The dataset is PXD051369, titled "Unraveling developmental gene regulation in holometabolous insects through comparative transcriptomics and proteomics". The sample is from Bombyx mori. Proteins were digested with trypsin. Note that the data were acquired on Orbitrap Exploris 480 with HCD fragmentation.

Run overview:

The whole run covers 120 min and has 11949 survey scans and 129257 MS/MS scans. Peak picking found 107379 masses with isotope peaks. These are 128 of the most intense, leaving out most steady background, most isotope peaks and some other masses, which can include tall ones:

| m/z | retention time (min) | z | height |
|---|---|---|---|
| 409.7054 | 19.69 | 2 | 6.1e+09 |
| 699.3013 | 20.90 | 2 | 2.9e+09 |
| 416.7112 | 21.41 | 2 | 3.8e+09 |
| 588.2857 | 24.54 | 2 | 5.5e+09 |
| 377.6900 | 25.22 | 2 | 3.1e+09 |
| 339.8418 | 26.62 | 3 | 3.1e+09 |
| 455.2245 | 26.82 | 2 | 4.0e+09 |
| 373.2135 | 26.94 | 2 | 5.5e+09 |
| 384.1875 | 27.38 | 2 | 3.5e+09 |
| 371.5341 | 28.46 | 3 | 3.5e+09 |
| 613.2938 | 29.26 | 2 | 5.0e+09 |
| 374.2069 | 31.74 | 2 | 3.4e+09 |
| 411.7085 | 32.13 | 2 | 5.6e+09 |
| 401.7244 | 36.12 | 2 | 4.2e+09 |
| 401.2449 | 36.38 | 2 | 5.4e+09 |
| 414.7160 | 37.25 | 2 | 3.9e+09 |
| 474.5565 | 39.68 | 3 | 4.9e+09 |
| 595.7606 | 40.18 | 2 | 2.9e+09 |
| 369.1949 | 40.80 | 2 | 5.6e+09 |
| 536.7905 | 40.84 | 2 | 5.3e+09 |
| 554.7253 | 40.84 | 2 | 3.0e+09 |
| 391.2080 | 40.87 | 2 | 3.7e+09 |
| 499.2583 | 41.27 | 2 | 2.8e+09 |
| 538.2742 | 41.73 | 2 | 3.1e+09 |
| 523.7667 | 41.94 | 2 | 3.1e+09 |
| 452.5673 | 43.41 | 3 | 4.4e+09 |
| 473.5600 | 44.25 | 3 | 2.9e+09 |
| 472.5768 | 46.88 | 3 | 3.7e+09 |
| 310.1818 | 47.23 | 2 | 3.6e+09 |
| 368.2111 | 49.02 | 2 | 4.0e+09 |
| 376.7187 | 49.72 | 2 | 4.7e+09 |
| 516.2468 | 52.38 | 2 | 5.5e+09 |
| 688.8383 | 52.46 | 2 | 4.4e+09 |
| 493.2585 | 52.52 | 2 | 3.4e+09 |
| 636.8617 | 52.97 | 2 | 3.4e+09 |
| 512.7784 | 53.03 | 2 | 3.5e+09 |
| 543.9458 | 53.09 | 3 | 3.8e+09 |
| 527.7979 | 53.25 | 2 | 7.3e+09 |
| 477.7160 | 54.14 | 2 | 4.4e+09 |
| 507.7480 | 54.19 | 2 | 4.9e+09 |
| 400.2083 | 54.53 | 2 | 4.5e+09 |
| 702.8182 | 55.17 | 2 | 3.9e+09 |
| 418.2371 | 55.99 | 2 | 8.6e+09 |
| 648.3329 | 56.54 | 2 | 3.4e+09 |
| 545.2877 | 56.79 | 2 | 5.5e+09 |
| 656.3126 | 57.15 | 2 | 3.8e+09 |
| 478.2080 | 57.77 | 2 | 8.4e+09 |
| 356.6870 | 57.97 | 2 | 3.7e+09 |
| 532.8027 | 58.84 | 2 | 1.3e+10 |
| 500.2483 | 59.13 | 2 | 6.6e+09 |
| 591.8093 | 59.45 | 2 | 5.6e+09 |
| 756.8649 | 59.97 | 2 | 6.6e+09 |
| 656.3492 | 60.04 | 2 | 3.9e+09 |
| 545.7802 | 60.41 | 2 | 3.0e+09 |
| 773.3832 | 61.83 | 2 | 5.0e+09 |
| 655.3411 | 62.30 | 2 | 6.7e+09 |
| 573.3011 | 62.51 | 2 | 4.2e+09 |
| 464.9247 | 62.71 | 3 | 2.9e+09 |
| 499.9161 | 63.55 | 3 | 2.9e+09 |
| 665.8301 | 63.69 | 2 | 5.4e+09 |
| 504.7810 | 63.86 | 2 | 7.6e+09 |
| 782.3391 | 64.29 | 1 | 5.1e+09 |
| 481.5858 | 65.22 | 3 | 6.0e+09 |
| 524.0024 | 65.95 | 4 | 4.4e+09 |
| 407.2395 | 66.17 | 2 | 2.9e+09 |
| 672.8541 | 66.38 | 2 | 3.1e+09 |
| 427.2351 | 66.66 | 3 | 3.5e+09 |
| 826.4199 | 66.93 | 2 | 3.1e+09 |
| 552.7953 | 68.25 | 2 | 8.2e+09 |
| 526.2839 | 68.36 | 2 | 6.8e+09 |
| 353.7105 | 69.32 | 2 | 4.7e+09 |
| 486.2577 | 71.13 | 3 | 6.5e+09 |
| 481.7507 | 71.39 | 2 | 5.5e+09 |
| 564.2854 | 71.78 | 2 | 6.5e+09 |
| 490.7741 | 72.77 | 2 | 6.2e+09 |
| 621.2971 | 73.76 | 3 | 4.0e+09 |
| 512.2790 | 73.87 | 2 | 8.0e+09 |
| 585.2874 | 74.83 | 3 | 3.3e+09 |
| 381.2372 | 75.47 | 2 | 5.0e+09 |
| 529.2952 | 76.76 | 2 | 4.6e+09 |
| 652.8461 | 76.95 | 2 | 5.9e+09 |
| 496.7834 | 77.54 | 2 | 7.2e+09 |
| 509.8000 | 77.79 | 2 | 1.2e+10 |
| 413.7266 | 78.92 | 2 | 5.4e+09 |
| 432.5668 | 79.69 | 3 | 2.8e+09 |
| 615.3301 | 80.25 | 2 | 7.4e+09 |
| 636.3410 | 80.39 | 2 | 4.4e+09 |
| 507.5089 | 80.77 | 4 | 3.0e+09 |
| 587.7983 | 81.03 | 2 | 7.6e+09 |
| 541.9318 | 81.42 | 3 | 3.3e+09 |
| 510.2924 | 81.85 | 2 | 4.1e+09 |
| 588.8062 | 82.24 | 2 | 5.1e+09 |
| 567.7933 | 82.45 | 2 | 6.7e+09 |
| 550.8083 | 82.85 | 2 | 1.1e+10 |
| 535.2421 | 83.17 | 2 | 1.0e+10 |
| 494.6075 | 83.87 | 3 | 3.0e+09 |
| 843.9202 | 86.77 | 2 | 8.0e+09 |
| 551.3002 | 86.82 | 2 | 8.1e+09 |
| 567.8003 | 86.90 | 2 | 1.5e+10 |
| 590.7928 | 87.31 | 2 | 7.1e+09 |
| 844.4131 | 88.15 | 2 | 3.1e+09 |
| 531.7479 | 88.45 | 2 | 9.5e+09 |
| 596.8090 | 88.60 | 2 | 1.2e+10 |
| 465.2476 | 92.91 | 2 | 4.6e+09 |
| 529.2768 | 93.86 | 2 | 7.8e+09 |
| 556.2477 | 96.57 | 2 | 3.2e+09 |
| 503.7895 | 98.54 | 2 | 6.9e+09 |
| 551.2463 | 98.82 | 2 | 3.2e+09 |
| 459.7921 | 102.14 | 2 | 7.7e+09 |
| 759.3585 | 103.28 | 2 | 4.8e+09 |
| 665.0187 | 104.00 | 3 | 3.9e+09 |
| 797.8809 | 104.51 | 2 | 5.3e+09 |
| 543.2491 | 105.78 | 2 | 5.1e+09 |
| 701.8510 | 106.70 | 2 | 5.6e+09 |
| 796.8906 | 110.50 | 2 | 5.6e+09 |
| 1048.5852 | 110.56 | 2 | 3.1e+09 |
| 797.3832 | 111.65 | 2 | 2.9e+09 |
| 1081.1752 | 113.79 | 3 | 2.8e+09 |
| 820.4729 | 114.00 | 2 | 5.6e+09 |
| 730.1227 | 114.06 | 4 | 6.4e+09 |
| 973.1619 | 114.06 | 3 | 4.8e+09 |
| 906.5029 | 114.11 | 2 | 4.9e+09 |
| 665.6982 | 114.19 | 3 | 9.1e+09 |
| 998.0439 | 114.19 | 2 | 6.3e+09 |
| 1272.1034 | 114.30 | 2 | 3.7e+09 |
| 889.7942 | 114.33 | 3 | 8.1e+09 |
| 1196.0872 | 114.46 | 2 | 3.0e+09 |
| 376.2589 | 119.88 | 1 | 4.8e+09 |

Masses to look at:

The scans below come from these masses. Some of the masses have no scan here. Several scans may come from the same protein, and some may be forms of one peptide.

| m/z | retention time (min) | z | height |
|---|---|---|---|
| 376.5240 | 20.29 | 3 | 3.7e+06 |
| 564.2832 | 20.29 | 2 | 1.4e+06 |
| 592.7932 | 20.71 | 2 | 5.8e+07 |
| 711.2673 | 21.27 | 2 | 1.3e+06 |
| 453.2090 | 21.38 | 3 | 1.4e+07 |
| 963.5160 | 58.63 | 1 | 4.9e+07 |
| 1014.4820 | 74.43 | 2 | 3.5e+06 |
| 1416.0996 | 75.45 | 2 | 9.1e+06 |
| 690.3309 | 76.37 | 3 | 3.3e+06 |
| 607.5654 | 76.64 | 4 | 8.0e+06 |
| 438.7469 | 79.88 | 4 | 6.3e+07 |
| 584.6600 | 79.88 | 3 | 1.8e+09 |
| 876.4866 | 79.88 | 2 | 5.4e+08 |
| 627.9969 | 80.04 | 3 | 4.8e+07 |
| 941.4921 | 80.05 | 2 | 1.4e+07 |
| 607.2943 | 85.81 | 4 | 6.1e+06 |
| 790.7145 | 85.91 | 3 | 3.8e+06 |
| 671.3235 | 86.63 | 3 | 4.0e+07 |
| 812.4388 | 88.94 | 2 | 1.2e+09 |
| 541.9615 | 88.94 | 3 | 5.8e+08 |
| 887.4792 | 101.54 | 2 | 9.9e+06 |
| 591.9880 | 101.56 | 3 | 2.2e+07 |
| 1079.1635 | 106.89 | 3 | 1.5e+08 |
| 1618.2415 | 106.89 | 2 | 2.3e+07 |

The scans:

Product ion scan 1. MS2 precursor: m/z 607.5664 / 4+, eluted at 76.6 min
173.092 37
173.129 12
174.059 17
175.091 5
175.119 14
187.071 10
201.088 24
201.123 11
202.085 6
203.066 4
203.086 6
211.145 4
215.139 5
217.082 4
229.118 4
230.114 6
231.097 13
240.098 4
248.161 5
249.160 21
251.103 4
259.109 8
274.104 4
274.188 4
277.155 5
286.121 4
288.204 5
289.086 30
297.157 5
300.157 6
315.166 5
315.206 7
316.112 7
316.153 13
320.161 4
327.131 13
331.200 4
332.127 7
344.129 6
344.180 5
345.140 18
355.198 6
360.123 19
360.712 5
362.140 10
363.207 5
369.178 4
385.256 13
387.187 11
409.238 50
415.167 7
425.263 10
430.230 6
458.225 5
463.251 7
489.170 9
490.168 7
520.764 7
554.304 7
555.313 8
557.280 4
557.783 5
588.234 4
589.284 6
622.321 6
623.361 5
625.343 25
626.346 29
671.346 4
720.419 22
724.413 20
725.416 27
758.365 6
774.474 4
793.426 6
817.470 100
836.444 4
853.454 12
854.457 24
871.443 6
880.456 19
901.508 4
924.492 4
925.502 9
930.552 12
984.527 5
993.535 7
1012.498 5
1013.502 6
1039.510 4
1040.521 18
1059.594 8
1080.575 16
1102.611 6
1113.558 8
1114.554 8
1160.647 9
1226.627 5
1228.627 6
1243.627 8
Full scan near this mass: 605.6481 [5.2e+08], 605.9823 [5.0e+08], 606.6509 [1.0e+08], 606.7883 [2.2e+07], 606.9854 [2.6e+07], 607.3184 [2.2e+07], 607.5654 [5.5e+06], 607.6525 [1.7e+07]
Fragment assignments: 248.16: y2 | 793.43: y6 | 880.46: y7 | 993.54: y8 | 1080.58: y9 | 1243.63: y10 | 622.32: y10(2+) | 201.09: b2 | 1226.63: y10-NH3 | 173.09: a2
Candidate peptides:
1. AEAM(ox)RPAQSILYSLSTK(cam)QMTK, 0.25
2. AEAM(ox)RPAQSILYSLSTKQM(cam)TK, 0.10
The peaks do not settle the modification site.
Source protein: a variant or close relative of Vitellogenin (VG, Q27309), if the peptide is right

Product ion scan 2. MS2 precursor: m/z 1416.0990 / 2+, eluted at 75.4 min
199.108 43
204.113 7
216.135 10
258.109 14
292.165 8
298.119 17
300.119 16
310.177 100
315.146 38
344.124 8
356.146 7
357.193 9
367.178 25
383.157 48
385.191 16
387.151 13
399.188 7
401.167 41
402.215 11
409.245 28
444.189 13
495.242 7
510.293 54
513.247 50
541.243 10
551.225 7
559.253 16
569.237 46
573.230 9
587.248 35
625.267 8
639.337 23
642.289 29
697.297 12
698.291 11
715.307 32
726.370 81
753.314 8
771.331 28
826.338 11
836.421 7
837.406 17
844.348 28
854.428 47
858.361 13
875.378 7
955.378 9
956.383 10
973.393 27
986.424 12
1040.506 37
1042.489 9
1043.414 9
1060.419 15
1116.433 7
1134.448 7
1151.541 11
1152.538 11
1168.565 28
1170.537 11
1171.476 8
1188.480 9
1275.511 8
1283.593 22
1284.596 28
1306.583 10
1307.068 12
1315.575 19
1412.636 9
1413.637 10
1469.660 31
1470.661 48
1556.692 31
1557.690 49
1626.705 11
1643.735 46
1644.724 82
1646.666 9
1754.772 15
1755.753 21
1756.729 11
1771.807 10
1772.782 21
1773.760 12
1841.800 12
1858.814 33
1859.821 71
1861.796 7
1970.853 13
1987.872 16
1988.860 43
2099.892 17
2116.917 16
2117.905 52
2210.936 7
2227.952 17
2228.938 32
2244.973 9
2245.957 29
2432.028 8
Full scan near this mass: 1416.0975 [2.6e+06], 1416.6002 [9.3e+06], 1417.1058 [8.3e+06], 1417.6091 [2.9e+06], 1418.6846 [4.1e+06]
Fragment assignments: 310.18: y2 | 409.25: y3 | 510.29: y4 | 639.34: y5 | 726.37: y6 | 854.43: y7 | 1040.51: y8 | 1168.57: y9 | 1283.59: y10 | 1412.64: y11 | 1469.66: y12 | 1556.69: y13 | 1643.74: y14 | 1858.81: y16 | 1987.87: y17 | 2116.92: y18 | 2244.97: y19 | 300.12: b3 | 401.17: b4 | 587.25: b5 | 715.31: b6 | 844.35: b7 | 973.39: b8 | 1060.42: b9 | 1188.48: b10 | 1275.51: b11 | 292.17: y2-H2O | 836.42: y7-H2O | 837.41: y7-NH3 | 1151.54: y9-NH3 | 1626.71: y14-NH3 | 1841.80: y16-NH3 | 383.16: b4-H2O | 569.24: b5-H2O | 697.30: b6-H2O | 826.34: b7-H2O | 955.38: b8-H2O | 559.25: a5 | 199.11: internal PT | 258.11: internal QE | 315.15: internal WQ | 367.18: internal PTW-H2O | 385.19: internal PTW | 387.15: internal QEE | 444.19: internal WQE | 513.25: internal PTWQ | 573.23: internal WQEE | 642.29: internal PTWQE | 771.33: internal PTWQEE | 956.38: b8-H2O 13C | 1152.54: y9-NH3 13C | 1284.60: y10 13C | 1413.64: y11 13C | 1470.66: y12 13C | 1557.69: y13 13C | 1644.72: y14 13C | 1859.82: y16 13C
Candidate peptides:
1. SDPTWQEESQSSGEDQWQSETVYK, 0.99
Source protein: a variant or close relative of Vitellogenin (VG, Q27309)

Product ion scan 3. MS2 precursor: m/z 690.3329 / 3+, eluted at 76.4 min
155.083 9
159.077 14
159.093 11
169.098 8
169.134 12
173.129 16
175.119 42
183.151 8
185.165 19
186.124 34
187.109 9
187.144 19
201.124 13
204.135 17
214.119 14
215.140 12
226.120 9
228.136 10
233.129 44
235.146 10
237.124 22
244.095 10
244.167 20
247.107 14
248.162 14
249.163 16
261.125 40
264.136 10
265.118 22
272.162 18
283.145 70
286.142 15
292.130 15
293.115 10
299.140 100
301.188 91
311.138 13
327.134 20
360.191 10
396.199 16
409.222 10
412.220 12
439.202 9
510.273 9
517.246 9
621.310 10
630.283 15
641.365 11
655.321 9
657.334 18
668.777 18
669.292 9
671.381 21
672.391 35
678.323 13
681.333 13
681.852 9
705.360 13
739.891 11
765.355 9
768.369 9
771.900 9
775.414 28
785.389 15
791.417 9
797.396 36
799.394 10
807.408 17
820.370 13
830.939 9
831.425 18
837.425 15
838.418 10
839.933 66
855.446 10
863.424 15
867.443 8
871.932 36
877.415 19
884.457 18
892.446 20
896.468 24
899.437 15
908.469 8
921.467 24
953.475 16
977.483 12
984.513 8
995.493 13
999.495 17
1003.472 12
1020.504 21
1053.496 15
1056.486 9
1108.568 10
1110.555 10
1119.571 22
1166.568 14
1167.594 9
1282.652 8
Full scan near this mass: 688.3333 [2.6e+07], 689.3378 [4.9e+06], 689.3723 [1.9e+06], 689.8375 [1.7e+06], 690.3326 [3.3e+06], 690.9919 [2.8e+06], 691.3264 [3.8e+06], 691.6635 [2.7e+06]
Fragment assignments: 175.12: y1 | 409.22: y3 | 510.27: y4 | 657.33: y5 | 785.39: y6 | 884.46: y7 | 999.50: y8 | 771.90: y12(2+) | 807.41: y13(2+) | 871.93: y14(2+) | 953.48: y15(2+) | 327.13: b2 | 768.37: y6-NH3 | 867.44: y7-NH3 | 1167.59: y9-NH3 | 863.42: y14-NH3(2+) | 299.14: a2
Candidate peptides:
1. YYEANMIK(cam)DVQFTYAR, 0.55
2. YYEANM(cam)IKDVQFTYAR, 0.20
The peaks do not settle the modification site.
Source protein: a variant or close relative of Vitellogenin (VG, Q27309), if the peptide is right

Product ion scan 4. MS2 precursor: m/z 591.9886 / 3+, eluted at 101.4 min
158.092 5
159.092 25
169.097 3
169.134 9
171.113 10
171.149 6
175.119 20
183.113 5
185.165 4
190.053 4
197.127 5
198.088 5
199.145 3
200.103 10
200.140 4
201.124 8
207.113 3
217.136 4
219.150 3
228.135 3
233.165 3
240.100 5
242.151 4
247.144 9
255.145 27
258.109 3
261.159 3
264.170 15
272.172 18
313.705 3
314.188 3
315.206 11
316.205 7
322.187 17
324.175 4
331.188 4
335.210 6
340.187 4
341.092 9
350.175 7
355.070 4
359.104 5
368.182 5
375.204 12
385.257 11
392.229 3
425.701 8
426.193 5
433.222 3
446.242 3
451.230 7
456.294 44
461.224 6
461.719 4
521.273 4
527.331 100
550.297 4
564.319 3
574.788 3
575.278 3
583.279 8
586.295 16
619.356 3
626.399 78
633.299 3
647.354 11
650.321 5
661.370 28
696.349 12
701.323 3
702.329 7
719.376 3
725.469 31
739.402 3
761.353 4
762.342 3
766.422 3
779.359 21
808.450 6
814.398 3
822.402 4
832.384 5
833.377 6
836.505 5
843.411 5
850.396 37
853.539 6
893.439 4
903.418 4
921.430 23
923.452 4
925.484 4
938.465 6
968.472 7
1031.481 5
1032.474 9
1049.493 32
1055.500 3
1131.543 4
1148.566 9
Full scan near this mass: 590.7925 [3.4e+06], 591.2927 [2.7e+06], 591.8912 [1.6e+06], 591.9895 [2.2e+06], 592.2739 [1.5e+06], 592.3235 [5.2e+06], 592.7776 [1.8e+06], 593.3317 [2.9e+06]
Fragment assignments: 175.12: y1 | 272.17: y2 | 385.26: y3 | 456.29: y4 | 527.33: y5 | 264.17: y5(2+) | 626.40: y6 | 313.71: y6(2+) | 725.47: y7 | 853.54: y8 | 521.27: b4 | 650.32: b5 | 779.36: b6 | 850.40: b7 | 425.70: b7(2+) | 921.43: b8 | 461.22: b8(2+) | 1049.49: b9 | 1148.57: b10 | 574.79: b10(2+) | 158.09: y1-NH3 | 255.15: y2-NH3 | 836.51: y8-NH3 | 633.30: b5-NH3 | 761.35: b6-H2O | 762.34: b6-NH3 | 832.38: b7-H2O | 833.38: b7-NH3 | 903.42: b8-H2O | 1031.48: b9-H2O | 1032.47: b9-NH3 | 1131.54: b10-NH3 | 822.40: a7 | 893.44: a8 | 171.11: internal VA | 171.15: internal VV-CO | 199.15: internal VV | 200.10: internal AQ | 200.14: internal QV-CO | 228.14: internal QV | 242.15: internal IQ
Candidate peptides:
1. KIQEEEAAQVVAALPR + a sodium ion in place of a proton (+21.982 Da) (site open), 0.90
Source protein: a variant or close relative of Vitellogenin (VG, Q27309)

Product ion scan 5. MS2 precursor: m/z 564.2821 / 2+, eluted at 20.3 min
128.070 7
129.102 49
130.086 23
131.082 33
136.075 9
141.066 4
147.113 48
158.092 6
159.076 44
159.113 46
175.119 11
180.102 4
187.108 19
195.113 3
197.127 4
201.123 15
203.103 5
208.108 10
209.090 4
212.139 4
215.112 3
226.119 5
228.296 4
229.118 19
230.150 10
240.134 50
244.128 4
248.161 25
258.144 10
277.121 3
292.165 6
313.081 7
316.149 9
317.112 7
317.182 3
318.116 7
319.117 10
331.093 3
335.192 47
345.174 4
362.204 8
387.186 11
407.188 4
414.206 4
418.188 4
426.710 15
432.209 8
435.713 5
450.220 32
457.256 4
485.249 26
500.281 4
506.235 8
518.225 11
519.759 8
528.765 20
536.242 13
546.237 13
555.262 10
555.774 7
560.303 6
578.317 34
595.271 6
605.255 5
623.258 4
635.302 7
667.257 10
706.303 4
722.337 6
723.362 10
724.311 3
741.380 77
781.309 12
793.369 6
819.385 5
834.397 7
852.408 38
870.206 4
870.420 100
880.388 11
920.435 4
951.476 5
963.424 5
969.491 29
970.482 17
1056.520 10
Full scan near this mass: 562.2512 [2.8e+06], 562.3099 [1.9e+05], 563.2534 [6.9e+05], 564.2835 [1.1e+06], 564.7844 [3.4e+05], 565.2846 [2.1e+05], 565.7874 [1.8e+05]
Fragment assignments: 147.11: y1 | 248.16: y2 | 335.19: y3 | 450.22: y4 | 578.32: y5 | 741.38: y6 | 870.42: y7 | 435.71: y7(2+) | 969.49: y8 | 485.25: y8(2+) | 1056.52: y9 | 528.77: y9(2+) | 159.08: b2 | 258.14: b3 | 387.19: b4 | 793.37: b7 | 129.10: y1-H2O | 130.09: y1-NH3 | 317.18: y3-H2O | 432.21: y4-H2O | 560.30: y5-H2O | 723.36: y6-H2O | 852.41: y7-H2O | 426.71: y7-H2O(2+) | 951.48: y8-H2O | 519.76: y9-H2O(2+) | 141.07: b2-H2O | 240.13: b3-H2O | 131.08: a2 | 230.15: a3 | 555.77: precursor-NH3(2+) | 159.11: internal SV-CO | 187.11: internal SV | 201.12: internal VE-CO | 229.12: internal VE | 244.13: internal KD | 292.17: internal YK | 316.15: internal SVE | 136.08: imm(Y)
Candidate peptides:
1. ASVEYKDSTK, 0.99
Source protein: a variant or close relative of Vitellogenin (VG, Q27309)

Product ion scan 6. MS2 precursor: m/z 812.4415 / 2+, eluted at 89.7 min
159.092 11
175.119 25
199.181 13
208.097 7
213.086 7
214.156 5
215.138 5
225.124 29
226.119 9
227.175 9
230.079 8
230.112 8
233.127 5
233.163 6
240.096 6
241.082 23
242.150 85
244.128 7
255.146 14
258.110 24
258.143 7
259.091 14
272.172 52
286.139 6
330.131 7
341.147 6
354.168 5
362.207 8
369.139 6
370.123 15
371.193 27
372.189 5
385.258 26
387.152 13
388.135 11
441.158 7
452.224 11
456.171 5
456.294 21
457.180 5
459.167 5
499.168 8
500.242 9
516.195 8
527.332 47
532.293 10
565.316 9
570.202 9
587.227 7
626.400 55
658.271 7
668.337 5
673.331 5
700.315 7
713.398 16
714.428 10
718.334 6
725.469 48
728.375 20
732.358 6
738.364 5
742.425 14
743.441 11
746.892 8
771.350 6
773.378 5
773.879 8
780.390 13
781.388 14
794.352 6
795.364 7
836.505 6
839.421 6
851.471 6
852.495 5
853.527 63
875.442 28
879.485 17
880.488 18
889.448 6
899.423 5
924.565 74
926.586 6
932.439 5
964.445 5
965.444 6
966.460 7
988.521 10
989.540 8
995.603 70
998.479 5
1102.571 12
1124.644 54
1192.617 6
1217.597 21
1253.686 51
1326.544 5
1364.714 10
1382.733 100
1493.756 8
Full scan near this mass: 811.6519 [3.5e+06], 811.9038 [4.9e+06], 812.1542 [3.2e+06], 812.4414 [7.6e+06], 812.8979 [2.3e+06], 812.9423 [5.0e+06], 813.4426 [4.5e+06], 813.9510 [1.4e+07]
Compared with scan 4, this peptide measures about 150.08 Da lighter. The peaks in common include that scan's y1, y2, y3, y4, y5, y6, y7 and y8. Shifted by that mass: scan 4's b4 to 371.19 (b3 here), b7 to 700.32 (b6 here), b8 to 771.35 (b7 here), b10 to 998.48 (b9 here).
Fragment assignments: 175.12: y1 | 272.17: y2 | 385.26: y3 | 456.29: y4 | 527.33: y5 | 626.40: y6 | 725.47: y7 | 853.53: y8 | 924.57: y9 | 995.60: y10 | 1124.64: y11 | 1253.69: y12 | 1382.73: y13 | 242.15: b2 | 371.19: b3 | 700.32: b6 | 771.35: b7 | 998.48: b9 | 255.15: y2-NH3 | 836.51: y8-NH3 | 1364.71: y13-H2O | 1493.76: y14-NH3 | 746.89: y14-H2O(2+) | 225.12: b2-NH3 | 354.17: b3-NH3 | 214.16: a2 | 230.11: internal QE-CO | 241.08: internal EE-H2O | 258.11: internal QE | 259.09: internal EE | 330.13: internal EEA | 369.14: internal QEE-H2O | 370.12: internal EEE-H2O | 387.15: internal QEE | 388.14: internal EEE | 516.20: internal QEEE
Candidate peptides:
1. IQEEEAAQVVAALPR, 0.99
Source protein: a variant or close relative of Vitellogenin (VG, Q27309)

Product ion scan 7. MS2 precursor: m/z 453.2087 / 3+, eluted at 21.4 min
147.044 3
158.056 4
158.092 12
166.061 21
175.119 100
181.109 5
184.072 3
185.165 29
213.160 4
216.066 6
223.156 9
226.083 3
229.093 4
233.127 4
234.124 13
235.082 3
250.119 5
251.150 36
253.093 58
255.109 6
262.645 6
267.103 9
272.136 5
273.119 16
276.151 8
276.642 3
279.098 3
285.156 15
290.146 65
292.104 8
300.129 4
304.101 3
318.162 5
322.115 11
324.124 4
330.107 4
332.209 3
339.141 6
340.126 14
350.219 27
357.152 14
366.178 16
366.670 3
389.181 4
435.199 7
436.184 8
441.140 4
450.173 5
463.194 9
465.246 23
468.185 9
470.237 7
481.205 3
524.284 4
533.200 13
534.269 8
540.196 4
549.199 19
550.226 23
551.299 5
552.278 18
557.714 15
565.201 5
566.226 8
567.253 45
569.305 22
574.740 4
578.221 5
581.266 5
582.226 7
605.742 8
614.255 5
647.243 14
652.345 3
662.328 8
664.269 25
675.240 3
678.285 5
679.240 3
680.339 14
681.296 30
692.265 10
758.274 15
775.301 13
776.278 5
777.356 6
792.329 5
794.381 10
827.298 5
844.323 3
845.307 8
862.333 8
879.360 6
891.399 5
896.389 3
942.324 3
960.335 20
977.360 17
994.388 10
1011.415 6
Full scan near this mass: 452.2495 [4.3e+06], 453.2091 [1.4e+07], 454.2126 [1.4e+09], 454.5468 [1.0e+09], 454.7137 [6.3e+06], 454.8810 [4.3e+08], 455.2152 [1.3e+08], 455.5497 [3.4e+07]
Fragment assignments: no assignments
Candidate peptides: no confident match

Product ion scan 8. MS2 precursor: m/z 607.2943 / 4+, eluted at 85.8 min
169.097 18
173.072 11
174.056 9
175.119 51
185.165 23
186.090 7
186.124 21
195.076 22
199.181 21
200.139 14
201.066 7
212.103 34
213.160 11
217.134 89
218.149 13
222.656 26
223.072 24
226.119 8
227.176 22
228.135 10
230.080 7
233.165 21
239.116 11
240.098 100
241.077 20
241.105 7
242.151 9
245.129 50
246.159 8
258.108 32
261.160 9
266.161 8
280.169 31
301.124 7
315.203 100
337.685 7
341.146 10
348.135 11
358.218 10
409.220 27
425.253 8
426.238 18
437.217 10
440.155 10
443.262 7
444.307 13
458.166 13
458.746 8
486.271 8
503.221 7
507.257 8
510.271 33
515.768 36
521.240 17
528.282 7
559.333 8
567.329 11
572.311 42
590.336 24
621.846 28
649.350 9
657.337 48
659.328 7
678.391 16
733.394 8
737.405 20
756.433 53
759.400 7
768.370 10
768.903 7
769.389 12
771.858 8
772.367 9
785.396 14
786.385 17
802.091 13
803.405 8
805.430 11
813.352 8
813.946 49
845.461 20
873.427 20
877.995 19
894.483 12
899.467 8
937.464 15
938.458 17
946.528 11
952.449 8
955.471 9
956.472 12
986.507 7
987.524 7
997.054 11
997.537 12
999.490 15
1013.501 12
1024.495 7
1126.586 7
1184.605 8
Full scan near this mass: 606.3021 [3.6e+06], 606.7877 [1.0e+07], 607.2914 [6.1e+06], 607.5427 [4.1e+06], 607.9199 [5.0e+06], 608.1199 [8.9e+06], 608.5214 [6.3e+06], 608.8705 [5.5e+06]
Fragment assignments: 175.12: y1 | 246.16: y2 | 409.22: y3 | 510.27: y4 | 657.34: y5 | 785.40: y6 | 999.49: y8 | 1184.61: y9 | 649.35: y10(2+) | 230.08: b2 | 521.24: b4 | 813.35: b6 | 771.86: b12(2+) | 768.37: y6-NH3 | 341.15: b3-NH3 | 503.22: b4-H2O | 772.37: b12(2+) 13C
Candidate peptides:
1. DNKYYEANMIK(cam)DVQFTYAR, 0.75
Source protein: a variant or close relative of Vitellogenin (VG, Q27309), if the peptide is right

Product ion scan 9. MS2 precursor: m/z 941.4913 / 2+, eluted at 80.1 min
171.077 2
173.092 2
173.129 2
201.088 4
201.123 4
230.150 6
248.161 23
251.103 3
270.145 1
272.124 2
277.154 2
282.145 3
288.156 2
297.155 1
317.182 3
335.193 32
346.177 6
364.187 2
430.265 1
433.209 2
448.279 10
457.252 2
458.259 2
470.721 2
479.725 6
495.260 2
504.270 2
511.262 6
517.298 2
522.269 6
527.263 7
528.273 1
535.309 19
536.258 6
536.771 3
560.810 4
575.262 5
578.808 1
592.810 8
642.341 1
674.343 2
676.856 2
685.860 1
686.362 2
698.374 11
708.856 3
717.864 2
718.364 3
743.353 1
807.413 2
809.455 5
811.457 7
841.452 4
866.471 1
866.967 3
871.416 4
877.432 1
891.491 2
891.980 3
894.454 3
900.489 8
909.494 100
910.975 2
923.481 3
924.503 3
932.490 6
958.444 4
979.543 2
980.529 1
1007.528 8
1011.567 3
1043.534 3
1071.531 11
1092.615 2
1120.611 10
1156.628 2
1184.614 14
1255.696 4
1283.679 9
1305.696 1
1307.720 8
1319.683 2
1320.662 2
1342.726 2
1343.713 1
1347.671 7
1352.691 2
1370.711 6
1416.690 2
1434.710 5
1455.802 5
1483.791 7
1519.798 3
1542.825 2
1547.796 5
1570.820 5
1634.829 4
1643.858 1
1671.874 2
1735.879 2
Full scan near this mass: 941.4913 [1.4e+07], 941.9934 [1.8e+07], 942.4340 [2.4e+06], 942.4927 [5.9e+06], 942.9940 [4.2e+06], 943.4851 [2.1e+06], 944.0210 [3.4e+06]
Fragment assignments: 248.16: y2 | 335.19: y3 | 448.28: y4 | 535.31: y5 | 698.37: y6 | 811.46: y7 | 1011.57: y9 | 1307.72: y12 | 841.45: y15(2+) | 201.09: b2 | 272.12: b3 | 575.26: b5 | 743.35: b7 | 871.42: b8 | 958.44: b9 | 479.73: b9(2+) | 1071.53: b10 | 1184.61: b11 | 592.81: b11(2+) | 1347.67: b12 | 674.34: b12(2+) | 1434.71: b13 | 717.86: b13(2+) | 1547.80: b14 | 1634.83: b15 | 1735.88: b16 | 230.15: y2-H2O | 317.18: y3-H2O | 430.27: y4-H2O | 517.30: y5-H2O | 809.46: y15-CH4SO(2+) | 511.26: b5-CH4SO | 807.41: b8-CH4SO | 470.72: b9-H2O(2+) | 1007.53: b10-CH4SO | 527.26: b10-H2O(2+) | 1120.61: b11-CH4SO | 1283.68: b12-CH4SO | 1370.71: b13-CH4SO | 1416.69: b13-H2O | 708.86: b13-H2O(2+) | 1483.79: b14-CH4SO | 1570.82: b15-CH4SO | 1671.87: b16-CH4SO | 173.09: a2 | 1043.53: a10 | 1319.68: a12 | 1519.80: a14 | 909.49: precursor-CH4SO(2+) | 932.49: precursor-H2O(2+) | 173.13: internal SI-CO | 201.12: internal SI | 251.10: internal YS | 270.15: internal SLS-H2O | 277.15: internal LY | 288.16: internal SLS | 297.16: internal PAQ | 346.18: internal LYS-H2O | 364.19: internal LYS | 718.36: b13(2+) 13C
Candidate peptides:
1. AEAM(ox)RPAQSILYSLSTK, 0.99
Source protein: a variant or close relative of Vitellogenin (VG, Q27309)

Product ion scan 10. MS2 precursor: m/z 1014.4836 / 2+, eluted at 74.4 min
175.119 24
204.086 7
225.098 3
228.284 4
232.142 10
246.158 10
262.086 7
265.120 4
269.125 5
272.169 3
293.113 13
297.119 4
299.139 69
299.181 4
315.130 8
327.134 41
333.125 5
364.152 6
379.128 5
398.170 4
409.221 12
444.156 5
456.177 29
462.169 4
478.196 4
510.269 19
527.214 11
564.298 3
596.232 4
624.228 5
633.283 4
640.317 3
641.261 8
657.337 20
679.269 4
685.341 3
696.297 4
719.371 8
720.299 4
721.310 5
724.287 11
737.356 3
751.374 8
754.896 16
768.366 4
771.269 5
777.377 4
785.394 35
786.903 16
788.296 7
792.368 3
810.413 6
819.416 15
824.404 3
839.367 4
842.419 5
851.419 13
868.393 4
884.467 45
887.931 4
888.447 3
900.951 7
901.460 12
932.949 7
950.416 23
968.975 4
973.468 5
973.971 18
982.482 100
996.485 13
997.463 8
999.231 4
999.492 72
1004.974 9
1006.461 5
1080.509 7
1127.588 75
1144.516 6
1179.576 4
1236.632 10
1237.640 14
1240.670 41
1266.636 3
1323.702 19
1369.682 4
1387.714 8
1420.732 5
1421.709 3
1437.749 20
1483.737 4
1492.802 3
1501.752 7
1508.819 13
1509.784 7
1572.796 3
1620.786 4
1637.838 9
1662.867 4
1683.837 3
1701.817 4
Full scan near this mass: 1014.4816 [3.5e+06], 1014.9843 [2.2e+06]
Fragment assignments: 175.12: y1 | 246.16: y2 | 409.22: y3 | 510.27: y4 | 657.34: y5 | 785.39: y6 | 884.47: y7 | 999.49: y8 | 1127.59: y9 | 564.30: y9(2+) | 1240.67: y10 | 1387.71: y11 | 1501.75: y12 | 751.37: y12(2+) | 1572.80: y13 | 786.90: y13(2+) | 1701.82: y14 | 851.42: y14(2+) | 932.95: y15(2+) | 327.13: b2 | 456.18: b3 | 527.21: b4 | 641.26: b5 | 788.30: b6 | 1144.52: b9 | 640.32: y5-NH3 | 768.37: y6-NH3 | 1323.70: y11-CH4SO | 1369.68: y11-H2O | 1437.75: y12-CH4SO | 1483.74: y12-H2O | 754.90: y13-CH4SO(2+) | 1637.84: y14-CH4SO | 1683.84: y14-H2O | 819.42: y14-CH4SO(2+) | 842.42: y14-H2O(2+) | 900.95: y15-CH4SO(2+) | 624.23: b5-NH3 | 771.27: b6-NH3 | 1080.51: b9-CH4SO | 1179.58: b10-CH4SO | 299.14: a2 | 982.48: precursor-CH4SO(2+) | 262.09: internal NM(ox) | 265.12: internal TY | 293.11: internal YE | 297.12: internal EAN-H2O | 315.13: internal EAN | 333.13: internal ANM(ox) | 364.15: internal YEA | 462.17: internal EANM(ox) | 478.20: internal YEAN | 901.46: y15-CH4SO(2+) 13C
Candidate peptides:
1. YYEANM(ox)IKDVQFTYAR, 0.99
Source protein: a variant or close relative of Vitellogenin (VG, Q27309)

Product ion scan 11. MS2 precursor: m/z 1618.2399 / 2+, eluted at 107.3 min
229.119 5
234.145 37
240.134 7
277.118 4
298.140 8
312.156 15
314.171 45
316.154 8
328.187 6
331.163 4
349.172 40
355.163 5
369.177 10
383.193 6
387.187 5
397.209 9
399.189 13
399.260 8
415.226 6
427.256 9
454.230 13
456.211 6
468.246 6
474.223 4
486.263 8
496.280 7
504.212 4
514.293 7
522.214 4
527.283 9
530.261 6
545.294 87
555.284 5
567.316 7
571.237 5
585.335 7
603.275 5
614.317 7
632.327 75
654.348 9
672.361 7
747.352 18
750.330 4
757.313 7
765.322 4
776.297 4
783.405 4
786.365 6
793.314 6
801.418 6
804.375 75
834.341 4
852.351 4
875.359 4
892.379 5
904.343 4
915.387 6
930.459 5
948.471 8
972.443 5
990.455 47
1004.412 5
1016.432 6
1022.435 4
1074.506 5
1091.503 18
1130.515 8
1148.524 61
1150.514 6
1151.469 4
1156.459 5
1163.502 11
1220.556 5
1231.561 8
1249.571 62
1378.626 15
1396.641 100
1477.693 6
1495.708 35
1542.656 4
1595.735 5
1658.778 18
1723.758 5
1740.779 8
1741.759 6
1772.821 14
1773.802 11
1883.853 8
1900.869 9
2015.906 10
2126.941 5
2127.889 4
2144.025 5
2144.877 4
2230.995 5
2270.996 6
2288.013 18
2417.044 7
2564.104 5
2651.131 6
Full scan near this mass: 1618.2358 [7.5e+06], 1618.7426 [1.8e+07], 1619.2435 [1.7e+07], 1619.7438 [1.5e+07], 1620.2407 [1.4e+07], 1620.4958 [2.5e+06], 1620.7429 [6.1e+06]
Fragment assignments: 234.15: y2 | 349.17: y3 | 545.29: y5 | 632.33: y6 | 747.35: y7 | 804.38: y8 | 990.46: y9 | 1091.50: y10 | 1148.52: y11 | 1249.57: y12 | 1396.64: y13 | 1495.71: y14 | 1658.78: y15 | 1772.82: y16 | 1900.87: y17 | 2015.91: y18 | 2231.00: y20 | 2288.01: y21 | 2417.04: y22 | 314.17: b3 | 427.26: b4 | 514.29: b5 | 672.36: b7 | 948.47: b9 | 1740.78: b16 | 331.16: y3-H2O | 527.28: y5-H2O | 614.32: y6-H2O | 786.37: y8-H2O | 972.44: y9-H2O | 1130.52: y11-H2O | 1231.56: y12-H2O | 1378.63: y13-H2O | 1477.69: y14-H2O | 1883.85: y17-NH3 | 2271.00: y21-NH3 | 496.28: b5-H2O | 567.32: b6-H2O | 654.35: b7-H2O | 801.42: b8-H2O | 930.46: b9-H2O | 1074.51: b11-H2O | 1723.76: b16-NH3 | 399.26: a4 | 229.12: internal DL | 277.12: internal FE | 312.16: internal PVD | 328.19: internal VDL | 387.19: internal DLSA | 399.19: internal DSPV
Candidate peptides:
1. VVDLSASFEGSQDQNYVFTGTWGDSPVDSK, 0.99
Source protein: a variant or close relative of Vitellogenin (VG, Q27309)

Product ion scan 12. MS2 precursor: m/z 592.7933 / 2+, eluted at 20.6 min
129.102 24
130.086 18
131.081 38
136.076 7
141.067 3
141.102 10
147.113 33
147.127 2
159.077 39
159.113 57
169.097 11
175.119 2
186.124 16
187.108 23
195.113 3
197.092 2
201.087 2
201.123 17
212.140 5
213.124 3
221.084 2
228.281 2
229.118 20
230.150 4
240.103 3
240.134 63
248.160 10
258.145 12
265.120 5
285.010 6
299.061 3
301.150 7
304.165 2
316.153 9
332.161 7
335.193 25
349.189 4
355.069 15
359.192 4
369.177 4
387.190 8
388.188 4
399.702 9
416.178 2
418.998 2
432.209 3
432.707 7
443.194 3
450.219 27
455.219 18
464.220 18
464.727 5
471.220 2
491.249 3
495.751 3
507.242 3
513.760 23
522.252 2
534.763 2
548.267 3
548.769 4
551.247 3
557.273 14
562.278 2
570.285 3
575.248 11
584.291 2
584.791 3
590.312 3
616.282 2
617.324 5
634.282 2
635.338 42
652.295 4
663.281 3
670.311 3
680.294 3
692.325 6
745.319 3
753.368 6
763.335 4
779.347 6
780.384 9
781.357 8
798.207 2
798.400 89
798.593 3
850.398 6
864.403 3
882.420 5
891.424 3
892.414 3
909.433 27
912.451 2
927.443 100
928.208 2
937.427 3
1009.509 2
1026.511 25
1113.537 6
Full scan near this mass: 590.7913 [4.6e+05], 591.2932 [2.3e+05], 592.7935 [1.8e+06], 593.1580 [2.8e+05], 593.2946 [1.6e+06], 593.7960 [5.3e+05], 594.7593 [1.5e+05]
Against scan 5, this peptide measures about 57.02 Da heavier. Shared peaks include that scan's b2, b3, b4, y1, y2, y3 and y4. Moved by the same mass, divided by the ion's charge: that scan's b7 to 850.40, y5 to 635.34, y6 to 798.40, y7 to 927.44, y7(2+) to 464.22.
Fragment assignments: 147.11: y1 | 248.16: y2 | 335.19: y3 | 450.22: y4 | 635.34: y5 | 798.40: y6 | 399.70: y6(2+) | 927.44: y7 | 464.22: y7(2+) | 1026.51: y8 | 513.76: y8(2+) | 1113.54: y9 | 557.27: y9(2+) | 159.08: b2 | 258.15: b3 | 387.19: b4 | 850.40: b7 | 937.43: b8 | 129.10: y1-H2O | 130.09: y1-NH3 | 432.21: y4-H2O | 617.32: y5-H2O | 780.38: y6-H2O | 909.43: y7-H2O | 455.22: y7-H2O(2+) | 548.27: y9-H2O(2+) | 141.07: b2-H2O | 240.13: b3-H2O | 369.18: b4-H2O | 131.08: a2 | 230.15: a3 | 359.19: a4 | 159.11: internal SV-CO | 169.10: internal SV-H2O | 187.11: internal SV | 201.12: internal VE-CO | 229.12: internal VE | 301.15: internal K(cam)D | 316.15: internal SVE | 349.19: internal YK(cam) | 551.25: internal YK(cam)DS | 136.08: imm(Y) | 548.77: y9-H2O(2+) 13C
Candidate peptides:
1. ASVEYK(cam)DSTK, 0.75
Source protein: a variant or close relative of Vitellogenin (VG, Q27309), if the peptide is right

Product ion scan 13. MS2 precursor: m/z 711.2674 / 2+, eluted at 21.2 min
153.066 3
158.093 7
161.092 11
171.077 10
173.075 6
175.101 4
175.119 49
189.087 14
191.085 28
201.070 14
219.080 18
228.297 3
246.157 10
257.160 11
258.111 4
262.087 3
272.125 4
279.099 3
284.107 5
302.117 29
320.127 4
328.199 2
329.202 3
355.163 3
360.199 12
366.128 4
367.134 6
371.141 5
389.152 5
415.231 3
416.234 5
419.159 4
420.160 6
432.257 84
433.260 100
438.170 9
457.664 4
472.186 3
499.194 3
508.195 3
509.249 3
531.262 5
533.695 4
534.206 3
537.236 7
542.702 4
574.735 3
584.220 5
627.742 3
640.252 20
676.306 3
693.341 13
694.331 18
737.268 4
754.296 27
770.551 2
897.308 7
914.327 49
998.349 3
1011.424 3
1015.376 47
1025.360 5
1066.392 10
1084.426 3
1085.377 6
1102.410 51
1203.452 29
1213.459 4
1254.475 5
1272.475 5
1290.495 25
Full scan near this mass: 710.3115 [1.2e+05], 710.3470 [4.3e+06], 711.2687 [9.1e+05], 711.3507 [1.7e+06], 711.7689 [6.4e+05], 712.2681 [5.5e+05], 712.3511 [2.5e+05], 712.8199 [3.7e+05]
Fragment assignments: no assignments
Candidate peptides: unidentified

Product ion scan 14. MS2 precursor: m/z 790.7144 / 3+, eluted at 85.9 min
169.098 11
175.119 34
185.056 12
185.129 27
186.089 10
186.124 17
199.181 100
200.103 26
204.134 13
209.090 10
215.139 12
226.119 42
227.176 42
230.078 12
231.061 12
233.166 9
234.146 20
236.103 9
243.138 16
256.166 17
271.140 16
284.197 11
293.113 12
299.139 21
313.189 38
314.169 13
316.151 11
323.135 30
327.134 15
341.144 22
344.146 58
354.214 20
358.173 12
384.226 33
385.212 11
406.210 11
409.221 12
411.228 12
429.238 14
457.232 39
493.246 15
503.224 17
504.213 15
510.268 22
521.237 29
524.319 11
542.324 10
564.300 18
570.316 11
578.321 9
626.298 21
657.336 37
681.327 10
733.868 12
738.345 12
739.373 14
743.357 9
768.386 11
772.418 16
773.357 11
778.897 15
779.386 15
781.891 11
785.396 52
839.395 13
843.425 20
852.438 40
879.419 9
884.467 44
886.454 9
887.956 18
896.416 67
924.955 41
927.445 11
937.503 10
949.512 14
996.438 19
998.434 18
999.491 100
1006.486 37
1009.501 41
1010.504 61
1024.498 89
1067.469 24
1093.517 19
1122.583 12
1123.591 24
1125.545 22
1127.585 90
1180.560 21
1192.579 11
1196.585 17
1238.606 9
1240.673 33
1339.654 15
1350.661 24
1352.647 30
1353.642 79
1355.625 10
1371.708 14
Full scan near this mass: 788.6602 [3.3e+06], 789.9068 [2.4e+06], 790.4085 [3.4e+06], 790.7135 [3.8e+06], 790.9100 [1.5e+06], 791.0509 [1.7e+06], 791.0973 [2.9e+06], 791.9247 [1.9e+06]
Fragment assignments: 175.12: y1 | 409.22: y3 | 510.27: y4 | 657.34: y5 | 785.40: y6 | 884.47: y7 | 999.49: y8 | 1127.59: y9 | 564.30: y9(2+) | 1240.67: y10 | 1371.71: y11 | 778.90: y13(2+) | 843.43: y14(2+) | 924.96: y15(2+) | 1006.49: y16(2+) | 230.08: b2 | 358.17: b3 | 521.24: b4 | 493.25: y4-NH3 | 341.14: b3-NH3 | 503.22: b4-H2O | 504.21: b4-NH3 | 406.21: internal NKY
Candidate peptides:
1. DNKYYEANMIKDVQFTYAR selected as M+1, 0.99
Source protein: a variant or close relative of Vitellogenin (VG, Q27309)

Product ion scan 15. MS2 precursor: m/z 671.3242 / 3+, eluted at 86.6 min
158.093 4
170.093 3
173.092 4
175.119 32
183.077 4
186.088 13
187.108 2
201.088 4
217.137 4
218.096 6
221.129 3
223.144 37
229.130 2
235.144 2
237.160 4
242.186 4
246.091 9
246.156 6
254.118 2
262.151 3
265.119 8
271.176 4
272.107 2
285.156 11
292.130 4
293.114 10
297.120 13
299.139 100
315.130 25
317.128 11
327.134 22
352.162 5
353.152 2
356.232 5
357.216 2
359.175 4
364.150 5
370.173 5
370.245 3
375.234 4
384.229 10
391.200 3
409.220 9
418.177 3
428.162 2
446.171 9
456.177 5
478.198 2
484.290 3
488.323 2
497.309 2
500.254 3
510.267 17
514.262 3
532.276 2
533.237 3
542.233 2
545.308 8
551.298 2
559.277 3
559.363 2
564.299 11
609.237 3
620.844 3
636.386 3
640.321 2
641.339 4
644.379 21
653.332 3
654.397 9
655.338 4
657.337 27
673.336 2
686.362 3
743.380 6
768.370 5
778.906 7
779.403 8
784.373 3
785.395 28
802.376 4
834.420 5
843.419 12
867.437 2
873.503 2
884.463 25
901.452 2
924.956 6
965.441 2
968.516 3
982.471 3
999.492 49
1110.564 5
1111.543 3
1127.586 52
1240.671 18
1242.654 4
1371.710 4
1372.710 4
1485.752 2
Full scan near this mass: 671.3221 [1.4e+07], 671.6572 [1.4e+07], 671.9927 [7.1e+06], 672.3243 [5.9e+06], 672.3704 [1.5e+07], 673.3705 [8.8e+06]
Against scan 10, the neutral mass is about 16.00 Da lighter. Shared peaks include that scan's y4, y5, y6, y7, y8, y9, y9(2+) and y10. Moved by the same mass, divided by the ion's charge: scan 10's y11 to 1371.71, y12 to 1485.75, y12(2+) to 743.38, y13(2+) to 778.91, y14(2+) to 843.42.
Fragment assignments: 175.12: y1 | 246.16: y2 | 409.22: y3 | 510.27: y4 | 657.34: y5 | 785.40: y6 | 884.46: y7 | 999.49: y8 | 500.25: y8(2+) | 1127.59: y9 | 564.30: y9(2+) | 1240.67: y10 | 620.84: y10(2+) | 1371.71: y11 | 686.36: y11(2+) | 1485.75: y12 | 743.38: y12(2+) | 778.91: y13(2+) | 843.42: y14(2+) | 924.96: y15(2+) | 327.13: b2 | 456.18: b3 | 802.38: b13(2+) | 158.09: y1-NH3 | 229.13: y2-NH3 | 768.37: y6-NH3 | 867.44: y7-NH3 | 982.47: y8-NH3 | 1110.56: y9-NH3 | 834.42: y14-H2O(2+) | 299.14: a2 | 173.09: internal EA-CO | 183.08: internal EA-H2O | 186.09: internal AN | 201.09: internal EA | 218.10: internal NM-CO | 242.19: internal IK | 246.09: internal NM | 265.12: internal TY | 293.11: internal YE | 297.12: internal EAN-H2O | 315.13: internal EAN | 317.13: internal ANM | 357.22: internal IKD | 359.18: internal NMI | 364.15: internal YEA | 446.17: internal EANM | 478.20: internal YEAN | 779.40: y13(2+) 13C | 1372.71: y11 13C
Candidate peptides:
1. YYEANMIKDVQFTYAR, 0.99
Source protein: a variant or close relative of Vitellogenin (VG, Q27309)

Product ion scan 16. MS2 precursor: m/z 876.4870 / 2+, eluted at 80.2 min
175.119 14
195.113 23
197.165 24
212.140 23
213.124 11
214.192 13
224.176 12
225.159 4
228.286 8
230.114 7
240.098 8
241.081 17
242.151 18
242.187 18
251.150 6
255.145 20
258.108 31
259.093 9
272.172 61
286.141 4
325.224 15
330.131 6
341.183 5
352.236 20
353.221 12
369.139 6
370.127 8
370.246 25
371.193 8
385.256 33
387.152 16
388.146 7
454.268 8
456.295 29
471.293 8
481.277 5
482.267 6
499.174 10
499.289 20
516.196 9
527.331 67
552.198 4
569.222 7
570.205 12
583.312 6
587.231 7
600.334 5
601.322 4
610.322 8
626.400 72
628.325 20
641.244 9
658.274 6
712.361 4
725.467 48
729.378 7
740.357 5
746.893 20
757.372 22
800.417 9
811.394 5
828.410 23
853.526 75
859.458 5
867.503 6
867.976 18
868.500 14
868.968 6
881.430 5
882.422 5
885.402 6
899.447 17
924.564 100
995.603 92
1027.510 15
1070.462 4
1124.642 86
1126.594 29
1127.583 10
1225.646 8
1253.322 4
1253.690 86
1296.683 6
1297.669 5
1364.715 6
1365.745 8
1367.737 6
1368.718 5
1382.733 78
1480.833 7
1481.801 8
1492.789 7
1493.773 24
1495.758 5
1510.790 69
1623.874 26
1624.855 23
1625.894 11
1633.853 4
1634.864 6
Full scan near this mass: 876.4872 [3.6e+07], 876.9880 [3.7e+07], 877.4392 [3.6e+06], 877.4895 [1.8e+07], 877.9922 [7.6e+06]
Relative to scan 4, the neutral mass is about 21.98 Da lighter. Recurring here: scan 4's y1, y2, y3, y4, y5, y6, y7 and y8. Shifted by that mass: that scan's b4 to 499.29, b6 to 757.37, b7 to 828.41, b8 to 899.45, b9 to 1027.51.
Fragment assignments: 175.12: y1 | 272.17: y2 | 385.26: y3 | 456.30: y4 | 527.33: y5 | 626.40: y6 | 725.47: y7 | 853.53: y8 | 924.56: y9 | 995.60: y10 | 1124.64: y11 | 1253.69: y12 | 1382.73: y13 | 1510.79: y14 | 1623.87: y15 | 242.19: b2 | 370.25: b3 | 499.29: b4 | 757.37: b6 | 828.41: b7 | 899.45: b8 | 1027.51: b9 | 1225.65: b11 | 1296.68: b12 | 255.15: y2-NH3 | 454.27: y9-NH3(2+) | 1364.72: y13-H2O | 1492.79: y14-H2O | 1493.77: y14-NH3 | 746.89: y14-H2O(2+) | 224.18: b2-H2O | 225.16: b2-NH3 | 352.24: b3-H2O | 353.22: b3-NH3 | 481.28: b4-H2O | 482.27: b4-NH3 | 610.32: b5-H2O | 881.43: b8-H2O | 882.42: b8-NH3 | 214.19: a2 | 471.29: a4 | 729.38: a6 | 800.42: a7 | 867.98: precursor-NH3(2+) | 230.11: internal QE-CO | 240.10: internal QE-H2O | 241.08: internal EE-H2O | 242.15: internal IQ | 258.11: internal QE | 259.09: internal EE | 330.13: internal EEA | 369.14: internal QEE-H2O | 371.19: internal IQE | 387.15: internal QEE | 516.20: internal QEEE
Candidate peptides:
1. KIQEEEAAQVVAALPR, 0.99
Source protein: a variant or close relative of Vitellogenin (VG, Q27309)

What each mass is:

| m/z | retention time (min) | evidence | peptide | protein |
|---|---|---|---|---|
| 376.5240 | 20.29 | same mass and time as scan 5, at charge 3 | ASVEYKDSTK | a variant or close relative of VG |
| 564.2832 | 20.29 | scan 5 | ASVEYKDSTK | a variant or close relative of VG |
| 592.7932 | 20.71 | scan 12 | ASVEYK(cam)DSTK (uncertain) | a variant or close relative of VG, if the peptide is right |
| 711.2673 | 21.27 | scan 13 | unlabelled | - |
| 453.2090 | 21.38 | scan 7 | unlabelled | - |
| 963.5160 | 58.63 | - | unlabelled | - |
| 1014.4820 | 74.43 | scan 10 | YYEANM(ox)IKDVQFTYAR | a variant or close relative of VG |
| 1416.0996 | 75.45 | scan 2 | SDPTWQEESQSSGEDQWQSETVYK | a variant or close relative of VG |
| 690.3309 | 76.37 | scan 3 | YYEANMIK(cam)DVQFTYAR (uncertain) | a variant or close relative of VG, if the peptide is right |
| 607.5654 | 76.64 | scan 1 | AEAM(ox)RPAQSILYSLSTK(cam)QMTK (only a guess) | a variant or close relative of VG, if the peptide is right |
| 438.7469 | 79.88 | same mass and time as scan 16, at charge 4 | KIQEEEAAQVVAALPR | a variant or close relative of VG |
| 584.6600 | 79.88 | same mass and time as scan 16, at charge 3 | KIQEEEAAQVVAALPR | a variant or close relative of VG |
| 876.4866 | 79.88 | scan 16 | KIQEEEAAQVVAALPR | a variant or close relative of VG |
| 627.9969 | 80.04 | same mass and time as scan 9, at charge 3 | AEAM(ox)RPAQSILYSLSTK | a variant or close relative of VG |
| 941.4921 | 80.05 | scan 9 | AEAM(ox)RPAQSILYSLSTK | a variant or close relative of VG |
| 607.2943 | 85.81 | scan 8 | DNKYYEANMIK(cam)DVQFTYAR (uncertain) | a variant or close relative of VG, if the peptide is right |
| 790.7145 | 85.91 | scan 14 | DNKYYEANMIKDVQFTYAR selected as M+1 | a variant or close relative of VG |
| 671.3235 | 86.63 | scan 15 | YYEANMIKDVQFTYAR | a variant or close relative of VG |
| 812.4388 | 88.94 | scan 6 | IQEEEAAQVVAALPR | a variant or close relative of VG |
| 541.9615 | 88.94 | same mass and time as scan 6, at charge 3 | IQEEEAAQVVAALPR | a variant or close relative of VG |
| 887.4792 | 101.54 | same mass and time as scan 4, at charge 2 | KIQEEEAAQVVAALPR with a sodium ion in place of a proton (+21.982 Da) (unlocalised) | a variant or close relative of VG |
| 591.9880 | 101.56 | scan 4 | KIQEEEAAQVVAALPR and a sodium ion in place of a proton (+21.982 Da), position not fixed by the fragments | a variant or close relative of VG |
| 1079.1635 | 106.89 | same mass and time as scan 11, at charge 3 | VVDLSASFEGSQDQNYVFTGTWGDSPVDSK | a variant or close relative of VG |
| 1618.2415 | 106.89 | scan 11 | VVDLSASFEGSQDQNYVFTGTWGDSPVDSK | a variant or close relative of VG |

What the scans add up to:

- Scans 2, 4, 5, 6, 9, 10, 11, 14, 15 and 16: 8 peptides of Vitellogenin (VG, Q27309) or of its close relatives. Scans 1, 3, 8 and 12 may belong here too.